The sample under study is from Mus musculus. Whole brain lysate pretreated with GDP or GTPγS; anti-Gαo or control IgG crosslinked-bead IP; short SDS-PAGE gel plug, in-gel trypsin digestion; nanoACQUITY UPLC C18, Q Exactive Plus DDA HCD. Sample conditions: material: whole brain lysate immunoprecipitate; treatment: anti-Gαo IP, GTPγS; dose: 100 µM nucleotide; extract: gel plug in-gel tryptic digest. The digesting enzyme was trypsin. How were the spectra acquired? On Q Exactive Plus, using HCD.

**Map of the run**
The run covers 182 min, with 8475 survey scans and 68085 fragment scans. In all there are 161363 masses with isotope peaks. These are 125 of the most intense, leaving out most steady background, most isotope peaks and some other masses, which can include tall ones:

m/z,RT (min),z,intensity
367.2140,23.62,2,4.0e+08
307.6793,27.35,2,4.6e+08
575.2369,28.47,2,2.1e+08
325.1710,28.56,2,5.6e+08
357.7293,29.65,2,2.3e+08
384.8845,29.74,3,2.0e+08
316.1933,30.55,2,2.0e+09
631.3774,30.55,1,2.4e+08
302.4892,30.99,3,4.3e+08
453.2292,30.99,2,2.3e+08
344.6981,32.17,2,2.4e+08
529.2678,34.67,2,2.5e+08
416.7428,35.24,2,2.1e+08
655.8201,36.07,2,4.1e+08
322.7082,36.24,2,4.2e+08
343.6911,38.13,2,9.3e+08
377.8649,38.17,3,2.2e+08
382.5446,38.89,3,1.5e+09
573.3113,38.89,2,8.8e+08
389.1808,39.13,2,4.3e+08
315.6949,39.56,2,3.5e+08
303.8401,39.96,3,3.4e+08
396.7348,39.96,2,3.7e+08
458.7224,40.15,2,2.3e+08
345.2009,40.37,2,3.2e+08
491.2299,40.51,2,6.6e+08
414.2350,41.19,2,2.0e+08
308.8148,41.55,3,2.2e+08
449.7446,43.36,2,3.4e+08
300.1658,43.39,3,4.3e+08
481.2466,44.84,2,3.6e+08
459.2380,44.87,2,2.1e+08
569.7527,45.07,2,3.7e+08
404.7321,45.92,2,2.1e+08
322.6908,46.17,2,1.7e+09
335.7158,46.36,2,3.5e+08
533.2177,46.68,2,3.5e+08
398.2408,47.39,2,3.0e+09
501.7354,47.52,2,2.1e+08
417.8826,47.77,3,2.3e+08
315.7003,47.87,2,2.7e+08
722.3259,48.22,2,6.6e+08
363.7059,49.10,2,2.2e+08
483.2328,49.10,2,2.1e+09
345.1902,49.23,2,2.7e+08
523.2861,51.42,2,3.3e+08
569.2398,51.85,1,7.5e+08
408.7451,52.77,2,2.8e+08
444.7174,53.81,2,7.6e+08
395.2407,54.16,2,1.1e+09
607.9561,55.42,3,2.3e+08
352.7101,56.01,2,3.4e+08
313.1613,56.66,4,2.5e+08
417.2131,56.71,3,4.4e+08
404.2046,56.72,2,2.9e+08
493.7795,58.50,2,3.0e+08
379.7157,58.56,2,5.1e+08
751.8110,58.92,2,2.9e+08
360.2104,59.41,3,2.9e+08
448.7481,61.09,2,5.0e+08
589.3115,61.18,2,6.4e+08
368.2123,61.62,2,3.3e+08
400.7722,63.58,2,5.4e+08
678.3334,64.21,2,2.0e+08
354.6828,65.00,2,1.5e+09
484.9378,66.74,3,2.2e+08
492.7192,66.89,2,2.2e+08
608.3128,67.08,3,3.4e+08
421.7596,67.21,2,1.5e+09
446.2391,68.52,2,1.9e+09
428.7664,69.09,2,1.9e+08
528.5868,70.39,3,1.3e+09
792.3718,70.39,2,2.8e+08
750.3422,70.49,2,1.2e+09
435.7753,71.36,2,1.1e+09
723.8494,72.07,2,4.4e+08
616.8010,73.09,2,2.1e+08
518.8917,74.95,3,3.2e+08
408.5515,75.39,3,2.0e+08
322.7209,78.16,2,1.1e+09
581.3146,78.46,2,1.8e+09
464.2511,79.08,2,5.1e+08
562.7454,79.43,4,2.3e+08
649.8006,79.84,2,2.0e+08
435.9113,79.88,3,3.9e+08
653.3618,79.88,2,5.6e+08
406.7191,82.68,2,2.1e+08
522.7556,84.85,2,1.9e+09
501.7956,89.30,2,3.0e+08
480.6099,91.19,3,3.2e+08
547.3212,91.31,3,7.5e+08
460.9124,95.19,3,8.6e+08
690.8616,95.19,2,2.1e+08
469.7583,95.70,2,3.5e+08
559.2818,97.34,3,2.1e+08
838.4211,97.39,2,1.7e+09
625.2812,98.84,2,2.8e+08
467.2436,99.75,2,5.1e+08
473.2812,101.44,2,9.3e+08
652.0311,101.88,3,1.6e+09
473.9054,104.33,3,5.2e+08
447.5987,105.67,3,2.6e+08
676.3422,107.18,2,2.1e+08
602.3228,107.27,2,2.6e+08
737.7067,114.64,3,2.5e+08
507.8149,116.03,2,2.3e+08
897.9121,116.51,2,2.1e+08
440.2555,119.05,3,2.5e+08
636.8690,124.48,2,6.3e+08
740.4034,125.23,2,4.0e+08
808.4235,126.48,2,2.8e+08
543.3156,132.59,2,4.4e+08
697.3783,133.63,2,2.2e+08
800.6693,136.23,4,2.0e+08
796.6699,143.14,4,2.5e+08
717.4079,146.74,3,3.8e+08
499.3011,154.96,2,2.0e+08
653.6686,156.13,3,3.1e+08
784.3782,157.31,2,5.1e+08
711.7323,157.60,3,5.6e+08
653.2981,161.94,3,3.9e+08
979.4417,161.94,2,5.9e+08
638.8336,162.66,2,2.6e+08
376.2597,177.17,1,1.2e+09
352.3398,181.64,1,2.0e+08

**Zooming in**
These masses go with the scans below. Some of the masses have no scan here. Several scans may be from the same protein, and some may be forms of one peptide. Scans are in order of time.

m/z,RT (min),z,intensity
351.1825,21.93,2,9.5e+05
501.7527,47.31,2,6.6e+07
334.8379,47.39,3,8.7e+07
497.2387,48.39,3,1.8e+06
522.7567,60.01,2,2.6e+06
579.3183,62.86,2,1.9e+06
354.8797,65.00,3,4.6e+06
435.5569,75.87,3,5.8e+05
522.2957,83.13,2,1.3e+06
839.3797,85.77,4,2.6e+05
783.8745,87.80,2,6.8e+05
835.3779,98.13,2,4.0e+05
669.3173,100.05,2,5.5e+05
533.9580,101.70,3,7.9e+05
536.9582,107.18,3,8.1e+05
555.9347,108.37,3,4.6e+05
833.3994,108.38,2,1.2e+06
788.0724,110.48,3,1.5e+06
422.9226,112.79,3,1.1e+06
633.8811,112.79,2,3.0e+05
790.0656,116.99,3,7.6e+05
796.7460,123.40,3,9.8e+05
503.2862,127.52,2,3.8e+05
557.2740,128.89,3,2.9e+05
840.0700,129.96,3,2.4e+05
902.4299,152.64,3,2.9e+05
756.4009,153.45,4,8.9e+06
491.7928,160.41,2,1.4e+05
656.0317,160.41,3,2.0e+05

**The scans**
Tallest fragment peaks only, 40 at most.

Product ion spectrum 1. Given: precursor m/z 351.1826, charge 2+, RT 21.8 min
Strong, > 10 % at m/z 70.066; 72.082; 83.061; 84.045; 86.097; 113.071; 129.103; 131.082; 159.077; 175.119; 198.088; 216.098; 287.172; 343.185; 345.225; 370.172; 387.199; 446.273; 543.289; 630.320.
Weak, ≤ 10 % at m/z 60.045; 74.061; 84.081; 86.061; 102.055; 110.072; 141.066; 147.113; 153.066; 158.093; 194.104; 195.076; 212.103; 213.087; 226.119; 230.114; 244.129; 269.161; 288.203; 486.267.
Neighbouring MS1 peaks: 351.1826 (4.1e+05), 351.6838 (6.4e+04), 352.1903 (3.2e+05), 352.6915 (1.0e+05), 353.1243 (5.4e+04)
Sequences that fit: {"TGGVDPR": "70%", "TGGVPDR": "15%"}
From: Protein-glutamine gamma-glutamyltransferase E (Tgm3, Q08189), if the peptide is right
Peak assignments for the leading candidate: 387.199: y3; 175.119: y1; 543.289: y5; 72.082: imm(V); 131.082: a2; 198.088: b3-H2O; 159.077: b2; 370.172: y3-NH3; 216.098: b3; 70.066: imm(P); 74.061: a1; 213.087: int. DP; 486.267: y4; 141.066: b2-H2O; 158.093: y1-NH3

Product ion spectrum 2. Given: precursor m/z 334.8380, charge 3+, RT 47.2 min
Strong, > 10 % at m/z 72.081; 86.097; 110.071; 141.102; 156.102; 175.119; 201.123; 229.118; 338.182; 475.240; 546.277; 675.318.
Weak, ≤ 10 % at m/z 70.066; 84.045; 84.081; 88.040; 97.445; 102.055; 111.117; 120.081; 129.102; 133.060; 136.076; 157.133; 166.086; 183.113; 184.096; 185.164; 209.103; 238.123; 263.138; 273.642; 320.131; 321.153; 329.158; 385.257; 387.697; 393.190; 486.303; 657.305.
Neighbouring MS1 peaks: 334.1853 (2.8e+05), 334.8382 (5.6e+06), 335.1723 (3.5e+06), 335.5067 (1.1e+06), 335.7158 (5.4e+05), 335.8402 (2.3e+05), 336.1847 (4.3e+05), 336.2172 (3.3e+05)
Sequences that fit: {"DIVEAHYR": "99%"}
From: Glutamine synthetase (Glul, P15105)
Peak assignments: 201.123: a2; 72.081: imm(V); 86.097: imm(L/I); 546.277: y4; 675.318: y5; 229.118: b2; 338.182: y2; 175.119: y1; 110.071: imm(H); 475.240: y3; 329.158: p-NH3 3+; 136.076: imm(Y); 88.040: a1; 238.123: y3 2+; 209.103: int. AH; 102.055: imm(E); 273.642: y4 2+; 387.697: y6 2+; 321.153: y2-NH3; 657.305: y5-H2O; 84.045: imm(E-H2O)

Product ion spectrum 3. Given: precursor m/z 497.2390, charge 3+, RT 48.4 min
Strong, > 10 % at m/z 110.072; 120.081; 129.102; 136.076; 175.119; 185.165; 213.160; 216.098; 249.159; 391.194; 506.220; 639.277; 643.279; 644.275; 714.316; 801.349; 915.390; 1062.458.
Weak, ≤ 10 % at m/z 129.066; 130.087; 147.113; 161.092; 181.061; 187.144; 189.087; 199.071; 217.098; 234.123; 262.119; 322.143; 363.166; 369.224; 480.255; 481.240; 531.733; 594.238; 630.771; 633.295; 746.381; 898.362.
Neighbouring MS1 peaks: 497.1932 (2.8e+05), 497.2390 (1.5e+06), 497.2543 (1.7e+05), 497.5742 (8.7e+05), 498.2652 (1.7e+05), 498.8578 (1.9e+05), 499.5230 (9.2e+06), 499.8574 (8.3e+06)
Sequences that fit: {"VITNFNSAHDTDR": "99%"}
From: Protein-glutamine gamma-glutamyltransferase E (Tgm3, Q08189)
Peak assignments: 185.165: a2; 175.119: y1; 216.098: int. TN; 643.279: y5; 915.390: y8; 801.349: y7; 120.081: imm(F); 714.316: y6; 506.220: y4; 213.160: b2; 391.194: y3; 1062.458: y9; 110.072: imm(H); 639.277: y11 2+; 234.123: int. NF-CO; 262.119: int. NF; 898.362: y8-NH3; 531.733: y9 2+; 630.771: y11-NH3 2+; 363.166: int. TNF; 217.098: int. TN isotope; 322.143: y5 2+

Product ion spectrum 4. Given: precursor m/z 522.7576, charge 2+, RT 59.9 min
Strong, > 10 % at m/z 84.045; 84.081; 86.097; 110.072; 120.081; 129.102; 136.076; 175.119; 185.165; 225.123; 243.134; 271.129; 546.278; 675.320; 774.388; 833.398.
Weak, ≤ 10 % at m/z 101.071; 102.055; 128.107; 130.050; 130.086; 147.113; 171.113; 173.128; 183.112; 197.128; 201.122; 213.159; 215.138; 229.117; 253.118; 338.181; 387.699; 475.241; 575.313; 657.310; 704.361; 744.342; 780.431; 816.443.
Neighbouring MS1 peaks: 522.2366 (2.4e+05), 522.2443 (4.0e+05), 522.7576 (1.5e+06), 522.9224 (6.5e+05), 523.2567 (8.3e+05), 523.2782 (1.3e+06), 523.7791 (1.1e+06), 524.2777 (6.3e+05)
Relative to scan 2, this peptide measures about 42.01 Da heavier. The peaks in common include scan 2's y1, y2, y3, y4, y5 and y6 2+. Moved by the same mass: that scan's b2 to 271.129.
Sequences that fit: {"[Acetyl]-DIVEAHYR": "70%"}
From: Glutamine synthetase (Glul, P15105), if the peptide is right
Peak assignments: 243.134: a2; 86.097: imm(L/I); 774.388: y6; 675.320: y5; 271.129: b2; 546.278: y4; 175.119: y1; 185.165: int. IV-CO; 110.072: imm(H); 136.076: imm(Y); 84.045: imm(E-H2O); 475.241: y3; 130.050: a1; 213.159: int. IV; 102.055: imm(E); 338.181: y2; 253.118: b2-H2O; 201.122: int. VE-CO; 229.117: int. VE; 387.699: y6 2+; 657.310: y5-H2O

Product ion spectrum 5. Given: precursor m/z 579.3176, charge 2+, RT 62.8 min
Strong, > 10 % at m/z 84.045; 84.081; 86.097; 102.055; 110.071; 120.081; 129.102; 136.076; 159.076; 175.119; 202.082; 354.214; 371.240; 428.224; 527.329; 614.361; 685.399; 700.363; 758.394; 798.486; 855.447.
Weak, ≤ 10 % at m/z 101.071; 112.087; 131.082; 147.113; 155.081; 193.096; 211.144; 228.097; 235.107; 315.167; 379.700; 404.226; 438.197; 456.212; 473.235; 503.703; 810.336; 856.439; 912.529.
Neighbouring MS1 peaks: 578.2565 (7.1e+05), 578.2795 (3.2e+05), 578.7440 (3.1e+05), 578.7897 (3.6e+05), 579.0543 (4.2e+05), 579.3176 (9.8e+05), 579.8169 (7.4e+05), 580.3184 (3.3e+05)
Sequences that fit: {"GTSNLASGVPVR": "99%"}
From: Immunoglobulin kappa variable 4-53 (Igkv4-53, A0A0G2JFC6)
Peak assignments: 685.399: y7; 614.361: y6; 86.097: imm(L/I); 175.119: y1; 371.240: y3; 527.329: y5; 798.486: y8; 354.214: y3-NH3; 202.082: int. SN; 159.076: b2; 131.082: a2; 473.235: b5; 456.212: b5-NH3; 912.529: y9; 228.097: b3-H2O; 315.167: int. SNL; 112.087: imm(R-NH3)

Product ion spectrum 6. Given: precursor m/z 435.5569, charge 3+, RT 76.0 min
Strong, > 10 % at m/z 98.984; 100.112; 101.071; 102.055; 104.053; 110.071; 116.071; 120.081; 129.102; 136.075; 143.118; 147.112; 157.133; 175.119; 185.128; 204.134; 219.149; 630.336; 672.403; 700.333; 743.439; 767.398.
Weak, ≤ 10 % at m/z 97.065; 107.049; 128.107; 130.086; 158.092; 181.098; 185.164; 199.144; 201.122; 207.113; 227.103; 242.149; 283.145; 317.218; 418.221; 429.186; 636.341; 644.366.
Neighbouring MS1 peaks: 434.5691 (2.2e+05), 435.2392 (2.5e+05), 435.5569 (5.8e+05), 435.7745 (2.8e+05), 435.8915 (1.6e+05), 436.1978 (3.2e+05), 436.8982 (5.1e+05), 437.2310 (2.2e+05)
Sequences that fit: {"VFYQHPNLMR": "90%"}
From: Ryanodine receptor 2 (Ryr2, E9Q401) (or a close relative)
Peak assignments: 136.075: imm(Y); 120.081: imm(F); 630.336: y5; 175.119: y1; 110.071: imm(H); 767.398: y6; 219.149: a2; 101.071: imm(Q); 104.053: imm(M); 429.186: int. YQH; 158.092: y1-NH3

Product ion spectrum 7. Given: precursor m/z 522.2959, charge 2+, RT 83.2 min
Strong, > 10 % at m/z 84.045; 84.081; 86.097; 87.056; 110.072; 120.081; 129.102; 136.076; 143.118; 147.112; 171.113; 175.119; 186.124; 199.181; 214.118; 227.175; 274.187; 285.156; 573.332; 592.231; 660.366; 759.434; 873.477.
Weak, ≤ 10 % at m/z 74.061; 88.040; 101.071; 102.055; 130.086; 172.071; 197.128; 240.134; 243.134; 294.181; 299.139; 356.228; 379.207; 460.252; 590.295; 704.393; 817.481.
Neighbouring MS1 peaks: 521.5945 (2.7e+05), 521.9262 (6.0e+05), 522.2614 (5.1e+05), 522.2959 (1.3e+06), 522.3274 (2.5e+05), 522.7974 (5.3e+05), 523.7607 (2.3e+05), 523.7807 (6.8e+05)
Sequences that fit: {"AVNVSLADVR": "99%"}
From: Pleckstrin homology domain containing, family A member 5 (Plekha5, E9Q6H8)
Peak assignments: 86.097: imm(L/I); 660.366: y6; 274.187: y2; 143.118: a2; 186.124: int. VN-CO; 171.113: b2; 285.156: b3; 873.477: y8; 175.119: y1; 759.434: y7; 214.118: int. VN; 87.056: imm(N); 573.332: y5; 460.252: y4; 88.040: imm(D)

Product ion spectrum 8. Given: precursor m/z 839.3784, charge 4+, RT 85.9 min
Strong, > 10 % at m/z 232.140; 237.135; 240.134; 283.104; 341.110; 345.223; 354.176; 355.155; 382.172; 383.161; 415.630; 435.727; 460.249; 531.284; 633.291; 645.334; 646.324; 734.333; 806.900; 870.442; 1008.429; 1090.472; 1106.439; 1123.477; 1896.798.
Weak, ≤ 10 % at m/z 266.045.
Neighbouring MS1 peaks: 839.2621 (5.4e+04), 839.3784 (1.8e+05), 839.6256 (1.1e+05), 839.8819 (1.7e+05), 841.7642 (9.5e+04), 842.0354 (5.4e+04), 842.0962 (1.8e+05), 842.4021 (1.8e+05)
Sequences that fit: {"ENDVKPDYETPAAQC[Carbamidomethyl]AHLEDAEPQNADIGR at M+1": "55%"}
From: Pleckstrin homology domain containing, family A member 5 (Plekha5, E9Q6H8), if the peptide is right
Peak assignments: 870.442: y8; 645.334: y6; 345.223: y3; 435.727: y8 2+; 341.110: b3-H2O; 531.284: y5; 1090.472: b9; 240.134: int. PAA; 460.249: y4; 232.140: y2

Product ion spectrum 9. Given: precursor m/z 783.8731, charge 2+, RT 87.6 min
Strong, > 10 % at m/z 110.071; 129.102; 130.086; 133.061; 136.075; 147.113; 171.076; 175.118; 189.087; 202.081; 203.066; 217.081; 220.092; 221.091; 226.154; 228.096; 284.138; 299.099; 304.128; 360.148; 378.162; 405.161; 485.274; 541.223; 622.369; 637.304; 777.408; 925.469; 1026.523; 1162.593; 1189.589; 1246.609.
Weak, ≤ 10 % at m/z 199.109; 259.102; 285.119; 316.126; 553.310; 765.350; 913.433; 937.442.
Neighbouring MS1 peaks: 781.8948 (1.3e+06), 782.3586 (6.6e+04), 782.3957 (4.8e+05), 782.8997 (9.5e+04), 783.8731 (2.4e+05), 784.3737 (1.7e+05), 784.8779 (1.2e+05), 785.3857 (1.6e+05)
Sequences that fit: {"SETSPKPWIYGTSN": "99%"}
From: Immunoglobulin kappa variable 4-53 (Igkv4-53, A0A0G2JFC6)
Peak assignments: 220.092: y2; 136.075: imm(Y); 133.061: y1; 217.081: b2; 189.087: a2; 203.066: y2-NH3; 226.154: int. PK; 1026.523: b9; 622.369: int. PKPWI; 221.091: int. YG; 1189.589: b10; 541.223: y5; 405.161: b4; 202.081: y2-H2O; 378.162: y4; 1162.593: y10; 360.148: y4-H2O; 1246.609: b11; 284.138: int. PW; 937.442: y8; 913.433: b8

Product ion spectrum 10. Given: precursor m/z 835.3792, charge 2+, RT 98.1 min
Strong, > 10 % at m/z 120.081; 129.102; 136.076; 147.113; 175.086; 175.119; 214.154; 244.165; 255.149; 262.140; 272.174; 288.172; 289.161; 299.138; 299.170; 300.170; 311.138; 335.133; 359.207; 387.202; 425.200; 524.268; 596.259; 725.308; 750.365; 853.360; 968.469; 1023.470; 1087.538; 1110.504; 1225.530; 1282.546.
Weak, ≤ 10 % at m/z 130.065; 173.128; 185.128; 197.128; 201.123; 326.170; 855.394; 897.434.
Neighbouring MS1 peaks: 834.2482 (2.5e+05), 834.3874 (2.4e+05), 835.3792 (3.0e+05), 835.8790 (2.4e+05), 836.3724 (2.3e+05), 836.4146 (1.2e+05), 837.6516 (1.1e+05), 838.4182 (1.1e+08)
Sequences that fit: {"QLGC[Carbamidomethyl]QDAFPEVYDK": "99%"}
From: Delta(24)-sterol reductase (Dhcr24, Q8VCH6)
Peak assignments: 750.365: y6; 129.102: y1-H2O; 136.076: imm(Y); 147.113: y1; 425.200: y3; 120.081: imm(F); 299.170: b3; 262.140: y2; 968.469: y8; 214.154: a2; 524.268: y4; 326.170: int. PEV; 897.434: y7

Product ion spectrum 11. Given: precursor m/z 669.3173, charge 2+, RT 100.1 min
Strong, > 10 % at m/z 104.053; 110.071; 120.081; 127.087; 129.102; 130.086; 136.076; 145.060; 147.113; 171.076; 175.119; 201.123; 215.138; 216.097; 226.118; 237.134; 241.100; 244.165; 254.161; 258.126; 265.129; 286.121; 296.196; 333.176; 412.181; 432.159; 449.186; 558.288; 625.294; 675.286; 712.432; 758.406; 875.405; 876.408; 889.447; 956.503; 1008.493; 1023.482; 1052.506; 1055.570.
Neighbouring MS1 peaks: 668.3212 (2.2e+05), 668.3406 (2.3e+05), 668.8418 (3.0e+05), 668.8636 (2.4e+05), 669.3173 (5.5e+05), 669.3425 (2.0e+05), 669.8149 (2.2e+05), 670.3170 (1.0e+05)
Sequences that fit: {"[Delta:H(2)C(2)]-QMYMSLPQGEK": "85%"}
From: Glutamine synthetase (Glul, P15105)
Peak assignments: 136.076: imm(Y); 558.288: y5; 258.126: a2; 129.102: y1-H2O; 758.406: y7; 127.087: a1; 889.447: y8; 147.113: y1; 1052.506: y9; 286.121: b2; 226.118: int. PQ; 104.053: imm(M); 130.086: y1-NH3; 201.123: int. SL; 333.176: y3; 449.186: b3; 432.159: b3-NH3; 412.181: int. PQGE

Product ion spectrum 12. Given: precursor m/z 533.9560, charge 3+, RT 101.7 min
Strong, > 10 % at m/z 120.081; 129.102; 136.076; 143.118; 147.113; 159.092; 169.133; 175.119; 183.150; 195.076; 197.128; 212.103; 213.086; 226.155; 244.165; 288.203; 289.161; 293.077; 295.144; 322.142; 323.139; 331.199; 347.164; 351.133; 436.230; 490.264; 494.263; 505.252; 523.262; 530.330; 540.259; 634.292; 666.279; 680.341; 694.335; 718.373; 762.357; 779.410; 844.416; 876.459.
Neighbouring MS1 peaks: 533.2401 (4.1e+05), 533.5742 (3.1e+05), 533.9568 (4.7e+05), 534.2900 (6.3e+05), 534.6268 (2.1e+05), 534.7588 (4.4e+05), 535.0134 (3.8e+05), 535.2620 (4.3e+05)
Sequences that fit: {"NPDVGLKPVWYSPK": "99%"}
From: Bifunctional glutamate/proline--tRNA ligase (Eprs1, Q8CGC7)
Peak assignments: 129.102: y1-H2O; 718.373: b13-H2O 2+; 876.459: y7; 244.165: y2; 136.076: imm(Y); 680.341: y5; 159.092: imm(W); 331.199: y3; 147.113: y1; 494.263: y4; 195.076: b2-NH3; 779.410: y6; 226.155: y2-H2O; 212.103: b2

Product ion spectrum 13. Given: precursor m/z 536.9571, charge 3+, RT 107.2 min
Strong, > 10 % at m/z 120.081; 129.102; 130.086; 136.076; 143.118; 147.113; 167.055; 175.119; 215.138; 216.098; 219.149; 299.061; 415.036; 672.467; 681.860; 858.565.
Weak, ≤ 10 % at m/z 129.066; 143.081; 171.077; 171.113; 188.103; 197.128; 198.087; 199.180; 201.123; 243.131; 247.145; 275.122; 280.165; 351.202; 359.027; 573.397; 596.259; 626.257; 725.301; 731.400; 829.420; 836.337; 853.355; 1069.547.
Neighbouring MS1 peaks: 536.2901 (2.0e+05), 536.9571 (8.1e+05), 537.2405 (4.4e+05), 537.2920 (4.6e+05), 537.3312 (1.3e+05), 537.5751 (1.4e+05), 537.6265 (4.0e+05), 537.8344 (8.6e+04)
Sequences that fit: {"FVTSC[Carbamidomethyl]SRPPLLGFK": "90%"}
From: Ubiquitin-protein ligase E3C (Ube3c, Q80U95)
Peak assignments: 120.081: imm(F); 219.149: a2; 147.113: y1; 129.102: y1-H2O; 130.086: y1-NH3; 143.118: int. LG-CO; 681.860: y12 2+; 351.202: y3; 731.400: y13 2+; 247.145: b2; 171.113: int. LG; 201.123: int. VT

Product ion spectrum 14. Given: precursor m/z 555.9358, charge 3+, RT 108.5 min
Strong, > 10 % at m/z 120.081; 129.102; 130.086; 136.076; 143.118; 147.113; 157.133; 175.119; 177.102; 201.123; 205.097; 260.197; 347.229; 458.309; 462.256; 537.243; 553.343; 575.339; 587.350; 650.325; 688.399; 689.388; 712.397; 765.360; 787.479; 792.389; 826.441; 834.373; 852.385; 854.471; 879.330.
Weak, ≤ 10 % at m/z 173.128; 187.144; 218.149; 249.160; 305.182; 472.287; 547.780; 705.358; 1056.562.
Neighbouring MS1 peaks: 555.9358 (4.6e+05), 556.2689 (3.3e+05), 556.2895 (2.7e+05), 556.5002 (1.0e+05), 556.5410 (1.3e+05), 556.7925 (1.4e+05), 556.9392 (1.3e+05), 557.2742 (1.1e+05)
Sequences that fit: {"SANC[Carbamidomethyl]DPYAVTEAIVR": "90%"}
From: Glutamine synthetase (Glul, P15105)
Peak assignments: 136.076: imm(Y); 688.399: y6; 175.119: y1; 458.309: y4; 587.350: y5; 879.330: b8

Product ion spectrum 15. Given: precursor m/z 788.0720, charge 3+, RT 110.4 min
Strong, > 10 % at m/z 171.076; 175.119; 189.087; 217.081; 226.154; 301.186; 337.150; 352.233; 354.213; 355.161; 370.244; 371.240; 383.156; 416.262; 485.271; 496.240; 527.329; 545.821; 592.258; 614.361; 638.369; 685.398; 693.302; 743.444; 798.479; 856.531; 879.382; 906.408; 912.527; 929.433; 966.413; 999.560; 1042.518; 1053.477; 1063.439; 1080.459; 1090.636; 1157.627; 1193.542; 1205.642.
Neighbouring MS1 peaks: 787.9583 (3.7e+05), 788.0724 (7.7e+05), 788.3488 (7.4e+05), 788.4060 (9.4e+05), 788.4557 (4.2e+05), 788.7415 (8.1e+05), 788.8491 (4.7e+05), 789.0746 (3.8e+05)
Relative to scan 5, this peptide measures about 1204.57 Da heavier. Shared peaks include that scan's y1, y3, y5, y6, y7, y8 and y9.
Sequences that fit: {"SETSPKPW[Oxidation]IYGTSNLASGVPVR": "50%", "SETSP[Oxidation]KPWIYGTSNLASGVPVR": "10%", "SETSPKP[Oxidation]WIYGTSNLASGVPVR": "10%"}
From: Immunoglobulin kappa variable 4-53 (Igkv4-53, A0A0G2JFC6), if the peptide is right
Peak assignments for the leading candidate: 685.398: y7; 614.361: y6; 371.240: y3; 527.329: y5; 1042.518: b9; 175.119: y1; 217.081: b2; 912.527: y9; 798.479: y8; 1157.627: y12; 189.087: a2; 929.433: b8; 354.213: y3-NH3; 638.369: int. PKPW[Oxidation]I; 999.560: y10

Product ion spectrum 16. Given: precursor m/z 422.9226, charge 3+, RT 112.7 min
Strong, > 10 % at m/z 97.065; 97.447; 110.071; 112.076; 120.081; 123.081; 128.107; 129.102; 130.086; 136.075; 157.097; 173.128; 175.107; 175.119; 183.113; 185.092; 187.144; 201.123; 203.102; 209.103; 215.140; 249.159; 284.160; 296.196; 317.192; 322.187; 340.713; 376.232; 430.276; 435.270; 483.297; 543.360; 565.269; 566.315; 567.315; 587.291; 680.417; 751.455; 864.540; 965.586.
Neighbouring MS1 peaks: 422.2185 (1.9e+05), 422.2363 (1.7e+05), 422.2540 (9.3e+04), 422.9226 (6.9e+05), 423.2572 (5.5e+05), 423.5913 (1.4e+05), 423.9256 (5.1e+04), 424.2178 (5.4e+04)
Sequences that fit: {"TTVTLAHLLAAR": "99%"}
From: Protein FAM98B (Fam98b, Q80VD1)
Peak assignments: 543.360: y5; 680.417: y6; 430.276: y4; 110.071: imm(H); 175.107: a2; 751.455: y7; 173.128: int. TV-CO; 203.102: b2; 187.144: int. TL-CO; 185.092: b2-H2O; 175.119: y1; 864.540: y8; 201.123: int. TV; 317.192: y3; 340.713: y6 2+; 215.140: int. TL; 322.187: int. LAH; 376.232: y7 2+; 483.297: y9 2+; 209.103: int. AH; 435.270: int. LAHL; 965.586: y9; 183.113: int. TV-H2O; 284.160: b3-H2O

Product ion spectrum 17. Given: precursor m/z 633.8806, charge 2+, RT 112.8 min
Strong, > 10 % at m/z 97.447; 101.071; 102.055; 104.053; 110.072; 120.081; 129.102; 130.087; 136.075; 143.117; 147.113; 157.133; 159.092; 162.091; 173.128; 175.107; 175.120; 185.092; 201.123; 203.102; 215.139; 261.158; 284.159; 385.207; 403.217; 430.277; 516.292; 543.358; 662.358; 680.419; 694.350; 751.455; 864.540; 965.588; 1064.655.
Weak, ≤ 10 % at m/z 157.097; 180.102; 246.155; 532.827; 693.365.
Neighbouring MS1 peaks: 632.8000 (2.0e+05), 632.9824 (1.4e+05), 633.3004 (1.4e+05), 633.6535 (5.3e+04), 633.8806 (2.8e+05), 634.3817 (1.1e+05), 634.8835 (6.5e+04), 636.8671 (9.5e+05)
Same neutral mass as scan 16, at another charge and at about the same time. The peaks in common include that scan's b2, y1, y4, y5, y6, y7, y8 and y9.
Sequences that fit: {"TTVTLAHLLAAR": "99%"}
From: Protein FAM98B (Fam98b, Q80VD1)
Peak assignments: 751.455: y7; 965.588: y9; 680.419: y6; 185.092: b2-H2O; 175.120: y1; 864.540: y8; 543.358: y5; 203.102: b2; 284.159: b3-H2O; 1064.655: y10; 201.123: int. TV; 430.277: y4; 110.072: imm(H); 385.207: b4-H2O; 173.128: int. TV-CO; 215.139: int. TL; 403.217: b4; 175.107: a2; 532.827: y10 2+; 246.155: y2

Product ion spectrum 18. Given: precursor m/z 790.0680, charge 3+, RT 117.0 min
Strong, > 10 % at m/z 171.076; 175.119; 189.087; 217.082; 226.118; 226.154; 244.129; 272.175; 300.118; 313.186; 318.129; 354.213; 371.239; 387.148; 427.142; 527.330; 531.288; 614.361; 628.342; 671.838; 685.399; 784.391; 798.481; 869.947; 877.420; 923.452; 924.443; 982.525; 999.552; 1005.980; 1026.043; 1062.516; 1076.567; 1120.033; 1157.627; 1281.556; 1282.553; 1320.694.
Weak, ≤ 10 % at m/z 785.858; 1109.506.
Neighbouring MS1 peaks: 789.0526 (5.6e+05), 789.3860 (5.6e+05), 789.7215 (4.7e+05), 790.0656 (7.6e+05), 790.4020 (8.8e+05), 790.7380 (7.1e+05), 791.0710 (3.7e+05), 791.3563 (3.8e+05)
Sequences that fit: no reliable match

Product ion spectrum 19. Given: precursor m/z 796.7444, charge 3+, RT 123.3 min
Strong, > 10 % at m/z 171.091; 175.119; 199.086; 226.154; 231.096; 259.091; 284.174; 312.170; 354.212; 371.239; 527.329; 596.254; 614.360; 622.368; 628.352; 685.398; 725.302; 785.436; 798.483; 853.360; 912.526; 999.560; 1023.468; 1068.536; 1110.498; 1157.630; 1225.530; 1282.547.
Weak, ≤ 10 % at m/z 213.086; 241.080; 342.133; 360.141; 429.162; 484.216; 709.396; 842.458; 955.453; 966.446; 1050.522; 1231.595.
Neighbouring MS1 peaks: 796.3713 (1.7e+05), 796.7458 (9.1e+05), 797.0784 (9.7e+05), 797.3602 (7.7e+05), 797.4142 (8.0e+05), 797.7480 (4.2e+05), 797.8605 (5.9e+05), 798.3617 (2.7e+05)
Relative to scan 5, the neutral mass is about 1230.59 Da heavier. Shared peaks include that scan's y1, y3, y5, y6, y7, y8 and y9.
Sequences that fit: {"[Acetyl]-SETSPKPWIYGTSNLASGVPVR": "85%"}
From: Immunoglobulin kappa variable 4-53 (Igkv4-53, A0A0G2JFC6)
Peak assignments: 685.398: y7; 614.360: y6; 371.239: y3; 527.329: y5; 175.119: y1; 798.483: y8; 622.368: int. PKPWI; 912.526: y9; 1068.536: b9; 1157.630: y12; 226.154: int. PK; 999.560: y10; 354.212: y3-NH3; 259.091: b2; 785.436: int. PKPWIY; 231.096: a2; 342.133: b3-H2O; 429.162: b4-H2O; 955.453: b8; 1231.595: b10; 360.141: b3; 1050.522: b9-H2O; 241.080: b2-H2O

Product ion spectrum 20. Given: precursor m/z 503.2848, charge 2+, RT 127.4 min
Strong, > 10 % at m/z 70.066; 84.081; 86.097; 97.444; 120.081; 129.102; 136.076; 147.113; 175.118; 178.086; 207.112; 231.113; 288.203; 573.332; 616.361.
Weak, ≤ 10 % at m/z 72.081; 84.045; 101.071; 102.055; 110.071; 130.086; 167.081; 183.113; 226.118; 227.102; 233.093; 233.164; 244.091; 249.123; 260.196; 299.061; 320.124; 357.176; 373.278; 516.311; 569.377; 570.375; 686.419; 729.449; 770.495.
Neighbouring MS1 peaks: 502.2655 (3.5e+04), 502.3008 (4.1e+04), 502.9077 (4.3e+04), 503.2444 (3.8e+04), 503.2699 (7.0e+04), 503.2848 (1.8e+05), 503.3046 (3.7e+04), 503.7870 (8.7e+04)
Sequences that fit: {"EFLNELLK": "85%"}
From: Ubiquitin-protein ligase E3C (Ube3c, Q80U95)
Peak assignments: 86.097: imm(L/I); 120.081: imm(F); 616.361: y5; 147.113: y1; 129.102: y1-H2O; 84.081: imm(K-NH3); 357.176: int. LNE; 260.196: y2; 249.123: a2; 84.045: imm(E-H2O); 130.086: y1-NH3; 729.449: y6; 102.055: a1; 244.091: int. NE; 373.278: y3

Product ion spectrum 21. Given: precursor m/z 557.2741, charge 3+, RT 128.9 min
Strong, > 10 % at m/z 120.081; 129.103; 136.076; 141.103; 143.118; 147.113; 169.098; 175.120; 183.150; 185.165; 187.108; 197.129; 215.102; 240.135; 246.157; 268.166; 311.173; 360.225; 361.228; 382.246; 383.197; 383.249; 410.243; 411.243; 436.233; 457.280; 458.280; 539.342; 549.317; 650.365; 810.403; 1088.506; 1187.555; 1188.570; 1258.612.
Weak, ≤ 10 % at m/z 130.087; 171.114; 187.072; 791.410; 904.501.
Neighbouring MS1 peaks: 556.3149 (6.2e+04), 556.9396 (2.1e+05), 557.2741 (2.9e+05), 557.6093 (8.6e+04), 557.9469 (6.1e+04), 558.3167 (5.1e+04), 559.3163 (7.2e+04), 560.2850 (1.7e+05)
Sequences that fit: {"DVVPAVYDC[Carbamidomethyl]TLNFR at M+1": "99%"}
From: 1-acyl-sn-glycerol-3-phosphate acyltransferase delta (Agpat4, Q8K4X7)
Peak assignments: 215.102: b2; 187.108: a2; 136.076: imm(Y); 120.081: imm(F); 268.166: int. VPA; 175.120: y1; 810.403: y6; 549.317: y4; 436.233: y3; 650.365: y5; 1187.555: y9

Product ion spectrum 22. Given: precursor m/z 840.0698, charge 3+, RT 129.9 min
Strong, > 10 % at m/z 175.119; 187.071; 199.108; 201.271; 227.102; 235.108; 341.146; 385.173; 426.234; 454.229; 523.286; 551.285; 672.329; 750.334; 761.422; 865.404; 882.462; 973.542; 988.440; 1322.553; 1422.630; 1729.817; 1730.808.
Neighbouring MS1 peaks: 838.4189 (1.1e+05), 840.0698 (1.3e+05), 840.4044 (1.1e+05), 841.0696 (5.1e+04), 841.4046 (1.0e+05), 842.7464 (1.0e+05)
Sequences that fit: none found

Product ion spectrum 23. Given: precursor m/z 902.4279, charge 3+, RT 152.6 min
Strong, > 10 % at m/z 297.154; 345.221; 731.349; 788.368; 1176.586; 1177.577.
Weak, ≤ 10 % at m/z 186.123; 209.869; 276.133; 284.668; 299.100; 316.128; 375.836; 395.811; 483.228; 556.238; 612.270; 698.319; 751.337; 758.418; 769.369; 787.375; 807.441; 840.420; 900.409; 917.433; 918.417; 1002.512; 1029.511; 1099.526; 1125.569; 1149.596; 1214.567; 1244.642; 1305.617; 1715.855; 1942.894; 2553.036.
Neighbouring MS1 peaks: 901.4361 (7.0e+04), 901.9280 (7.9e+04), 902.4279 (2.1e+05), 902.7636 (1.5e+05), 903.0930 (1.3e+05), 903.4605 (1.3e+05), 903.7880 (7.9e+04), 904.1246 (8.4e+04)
Sequences that fit: {"ITGTN[Deamidated]AEVMPAQWEFQIGPC[Carbamidomethyl]EGIR": "75%"}
From: Glutamine synthetase (Glul, P15105), if the peptide is right
Peak assignments: 788.368: y7; 731.349: y6; 297.154: int. PAQ; 1176.586: y10; 345.221: y3; 1305.617: y11; 900.409: b9-H2O; 918.417: b9; 1214.567: b12; 1029.511: y9; 316.128: int. WE; 612.270: int. PAQWE; 769.369: b8-H2O; 276.133: int. FQ; 787.375: b8

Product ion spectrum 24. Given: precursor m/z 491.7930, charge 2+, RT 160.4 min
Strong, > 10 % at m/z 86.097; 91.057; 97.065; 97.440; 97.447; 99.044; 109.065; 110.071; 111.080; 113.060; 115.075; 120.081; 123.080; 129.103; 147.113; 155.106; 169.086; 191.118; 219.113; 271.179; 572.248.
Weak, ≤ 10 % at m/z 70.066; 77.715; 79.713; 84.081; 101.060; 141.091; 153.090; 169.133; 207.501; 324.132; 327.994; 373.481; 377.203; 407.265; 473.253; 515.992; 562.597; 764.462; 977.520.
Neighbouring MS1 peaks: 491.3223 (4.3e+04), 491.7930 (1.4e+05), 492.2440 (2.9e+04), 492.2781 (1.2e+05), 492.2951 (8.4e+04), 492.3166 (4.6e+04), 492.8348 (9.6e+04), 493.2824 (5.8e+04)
Sequences that fit: unassigned

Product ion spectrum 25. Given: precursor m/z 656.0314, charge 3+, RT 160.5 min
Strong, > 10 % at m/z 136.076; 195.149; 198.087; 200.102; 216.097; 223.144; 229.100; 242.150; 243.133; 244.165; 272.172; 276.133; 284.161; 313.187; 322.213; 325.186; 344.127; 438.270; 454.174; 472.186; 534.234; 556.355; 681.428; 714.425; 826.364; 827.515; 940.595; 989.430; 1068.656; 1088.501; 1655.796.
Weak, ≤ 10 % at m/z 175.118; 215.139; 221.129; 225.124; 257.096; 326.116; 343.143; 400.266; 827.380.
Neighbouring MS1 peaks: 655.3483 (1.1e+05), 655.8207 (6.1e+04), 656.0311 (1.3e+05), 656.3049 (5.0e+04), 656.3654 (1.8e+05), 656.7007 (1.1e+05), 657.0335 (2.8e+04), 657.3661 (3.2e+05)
Sequences that fit: {"C[Pyro-carbamidomethyl]ISQLELAQLIGTGVKPR": "75%"}
From: Brefeldin A-inhibited guanine nucleotide-exchange protein 1 (Arfgef1, G3X9K3), if the peptide is right
Peak assignments: 714.425: y7; 827.515: y8; 216.097: int. GTG; 229.100: a2; 940.595: y9; 344.127: b3; 198.087: int. GTG-H2O; 272.172: y2; 313.187: int. LAQ; 556.355: y5; 454.174: b4-H2O; 1068.656: y10; 472.186: b4; 175.118: y1; 326.116: b3-H2O; 257.096: b2; 400.266: y3

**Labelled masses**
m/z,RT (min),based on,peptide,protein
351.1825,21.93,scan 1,TGGVDPR (uncertain),"Tgm3, if the peptide is right"
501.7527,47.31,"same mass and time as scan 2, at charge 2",DIVEAHYR,Glul
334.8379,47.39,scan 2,DIVEAHYR,Glul
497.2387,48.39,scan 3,VITNFNSAHDTDR,Tgm3
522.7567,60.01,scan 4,[Acetyl]-DIVEAHYR (uncertain),"Glul, if the peptide is right"
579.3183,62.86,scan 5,GTSNLASGVPVR,Igkv4-53
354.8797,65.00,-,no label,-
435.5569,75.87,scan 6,VFYQHPNLMR,Ryr2 (or a close relative)
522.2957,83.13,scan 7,AVNVSLADVR,Plekha5
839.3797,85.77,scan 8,ENDVKPDYETPAAQC[Carbamidomethyl]AHLEDAEPQNADIGR at M+1 (uncertain),"Plekha5, if the peptide is right"
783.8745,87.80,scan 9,SETSPKPWIYGTSN,Igkv4-53
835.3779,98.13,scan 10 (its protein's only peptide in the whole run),QLGC[Carbamidomethyl]QDAFPEVYDK,Dhcr24 (rests on one peptide)
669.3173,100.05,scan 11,[Delta:H(2)C(2)]-QMYMSLPQGEK,Glul
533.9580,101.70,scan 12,NPDVGLKPVWYSPK,Eprs1
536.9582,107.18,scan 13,FVTSC[Carbamidomethyl]SRPPLLGFK,Ube3c
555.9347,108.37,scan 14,SANC[Carbamidomethyl]DPYAVTEAIVR,Glul
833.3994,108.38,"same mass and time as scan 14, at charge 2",SANC[Carbamidomethyl]DPYAVTEAIVR,Glul
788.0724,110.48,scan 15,SETSPKPW[Oxidation]IYGTSNLASGVPVR (uncertain),"Igkv4-53, if the peptide is right"
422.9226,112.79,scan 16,TTVTLAHLLAAR,Fam98b
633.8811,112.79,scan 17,TTVTLAHLLAAR,Fam98b
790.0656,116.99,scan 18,no label,-
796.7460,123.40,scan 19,[Acetyl]-SETSPKPWIYGTSNLASGVPVR,Igkv4-53
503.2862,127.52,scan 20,EFLNELLK,Ube3c
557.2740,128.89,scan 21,DVVPAVYDC[Carbamidomethyl]TLNFR at M+1,Agpat4
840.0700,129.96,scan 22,no label,-
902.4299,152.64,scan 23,ITGTN[Deamidated]AEVMPAQWEFQIGPC[Carbamidomethyl]EGIR (uncertain),"Glul, if the peptide is right"
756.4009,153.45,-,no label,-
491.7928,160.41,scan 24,no label,-
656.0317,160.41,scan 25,C[Pyro-carbamidomethyl]ISQLELAQLIGTGVKPR (uncertain),"Arfgef1, if the peptide is right"

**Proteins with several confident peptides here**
- Scans 2, 11 and 14: 3 peptides of Glutamine synthetase (Glul, P15105). These scans cover residues 15-25, 174-181 and 343-357 of its 373 residues. Scans 4 and 23 may belong here too.
- Scans 5, 9 and 19: 3 peptides of Immunoglobulin kappa variable 4-53 (Igkv4-53, A0A0G2JFC6). These scans cover residues 63-84 of its 119 residues. Scan 15 may belong here too.
- Scans 13 and 20: 2 peptides of Ubiquitin-protein ligase E3C (Ube3c, Q80U95). These scans cover residues 775-782 and 1014-1027 of its 1083 residues.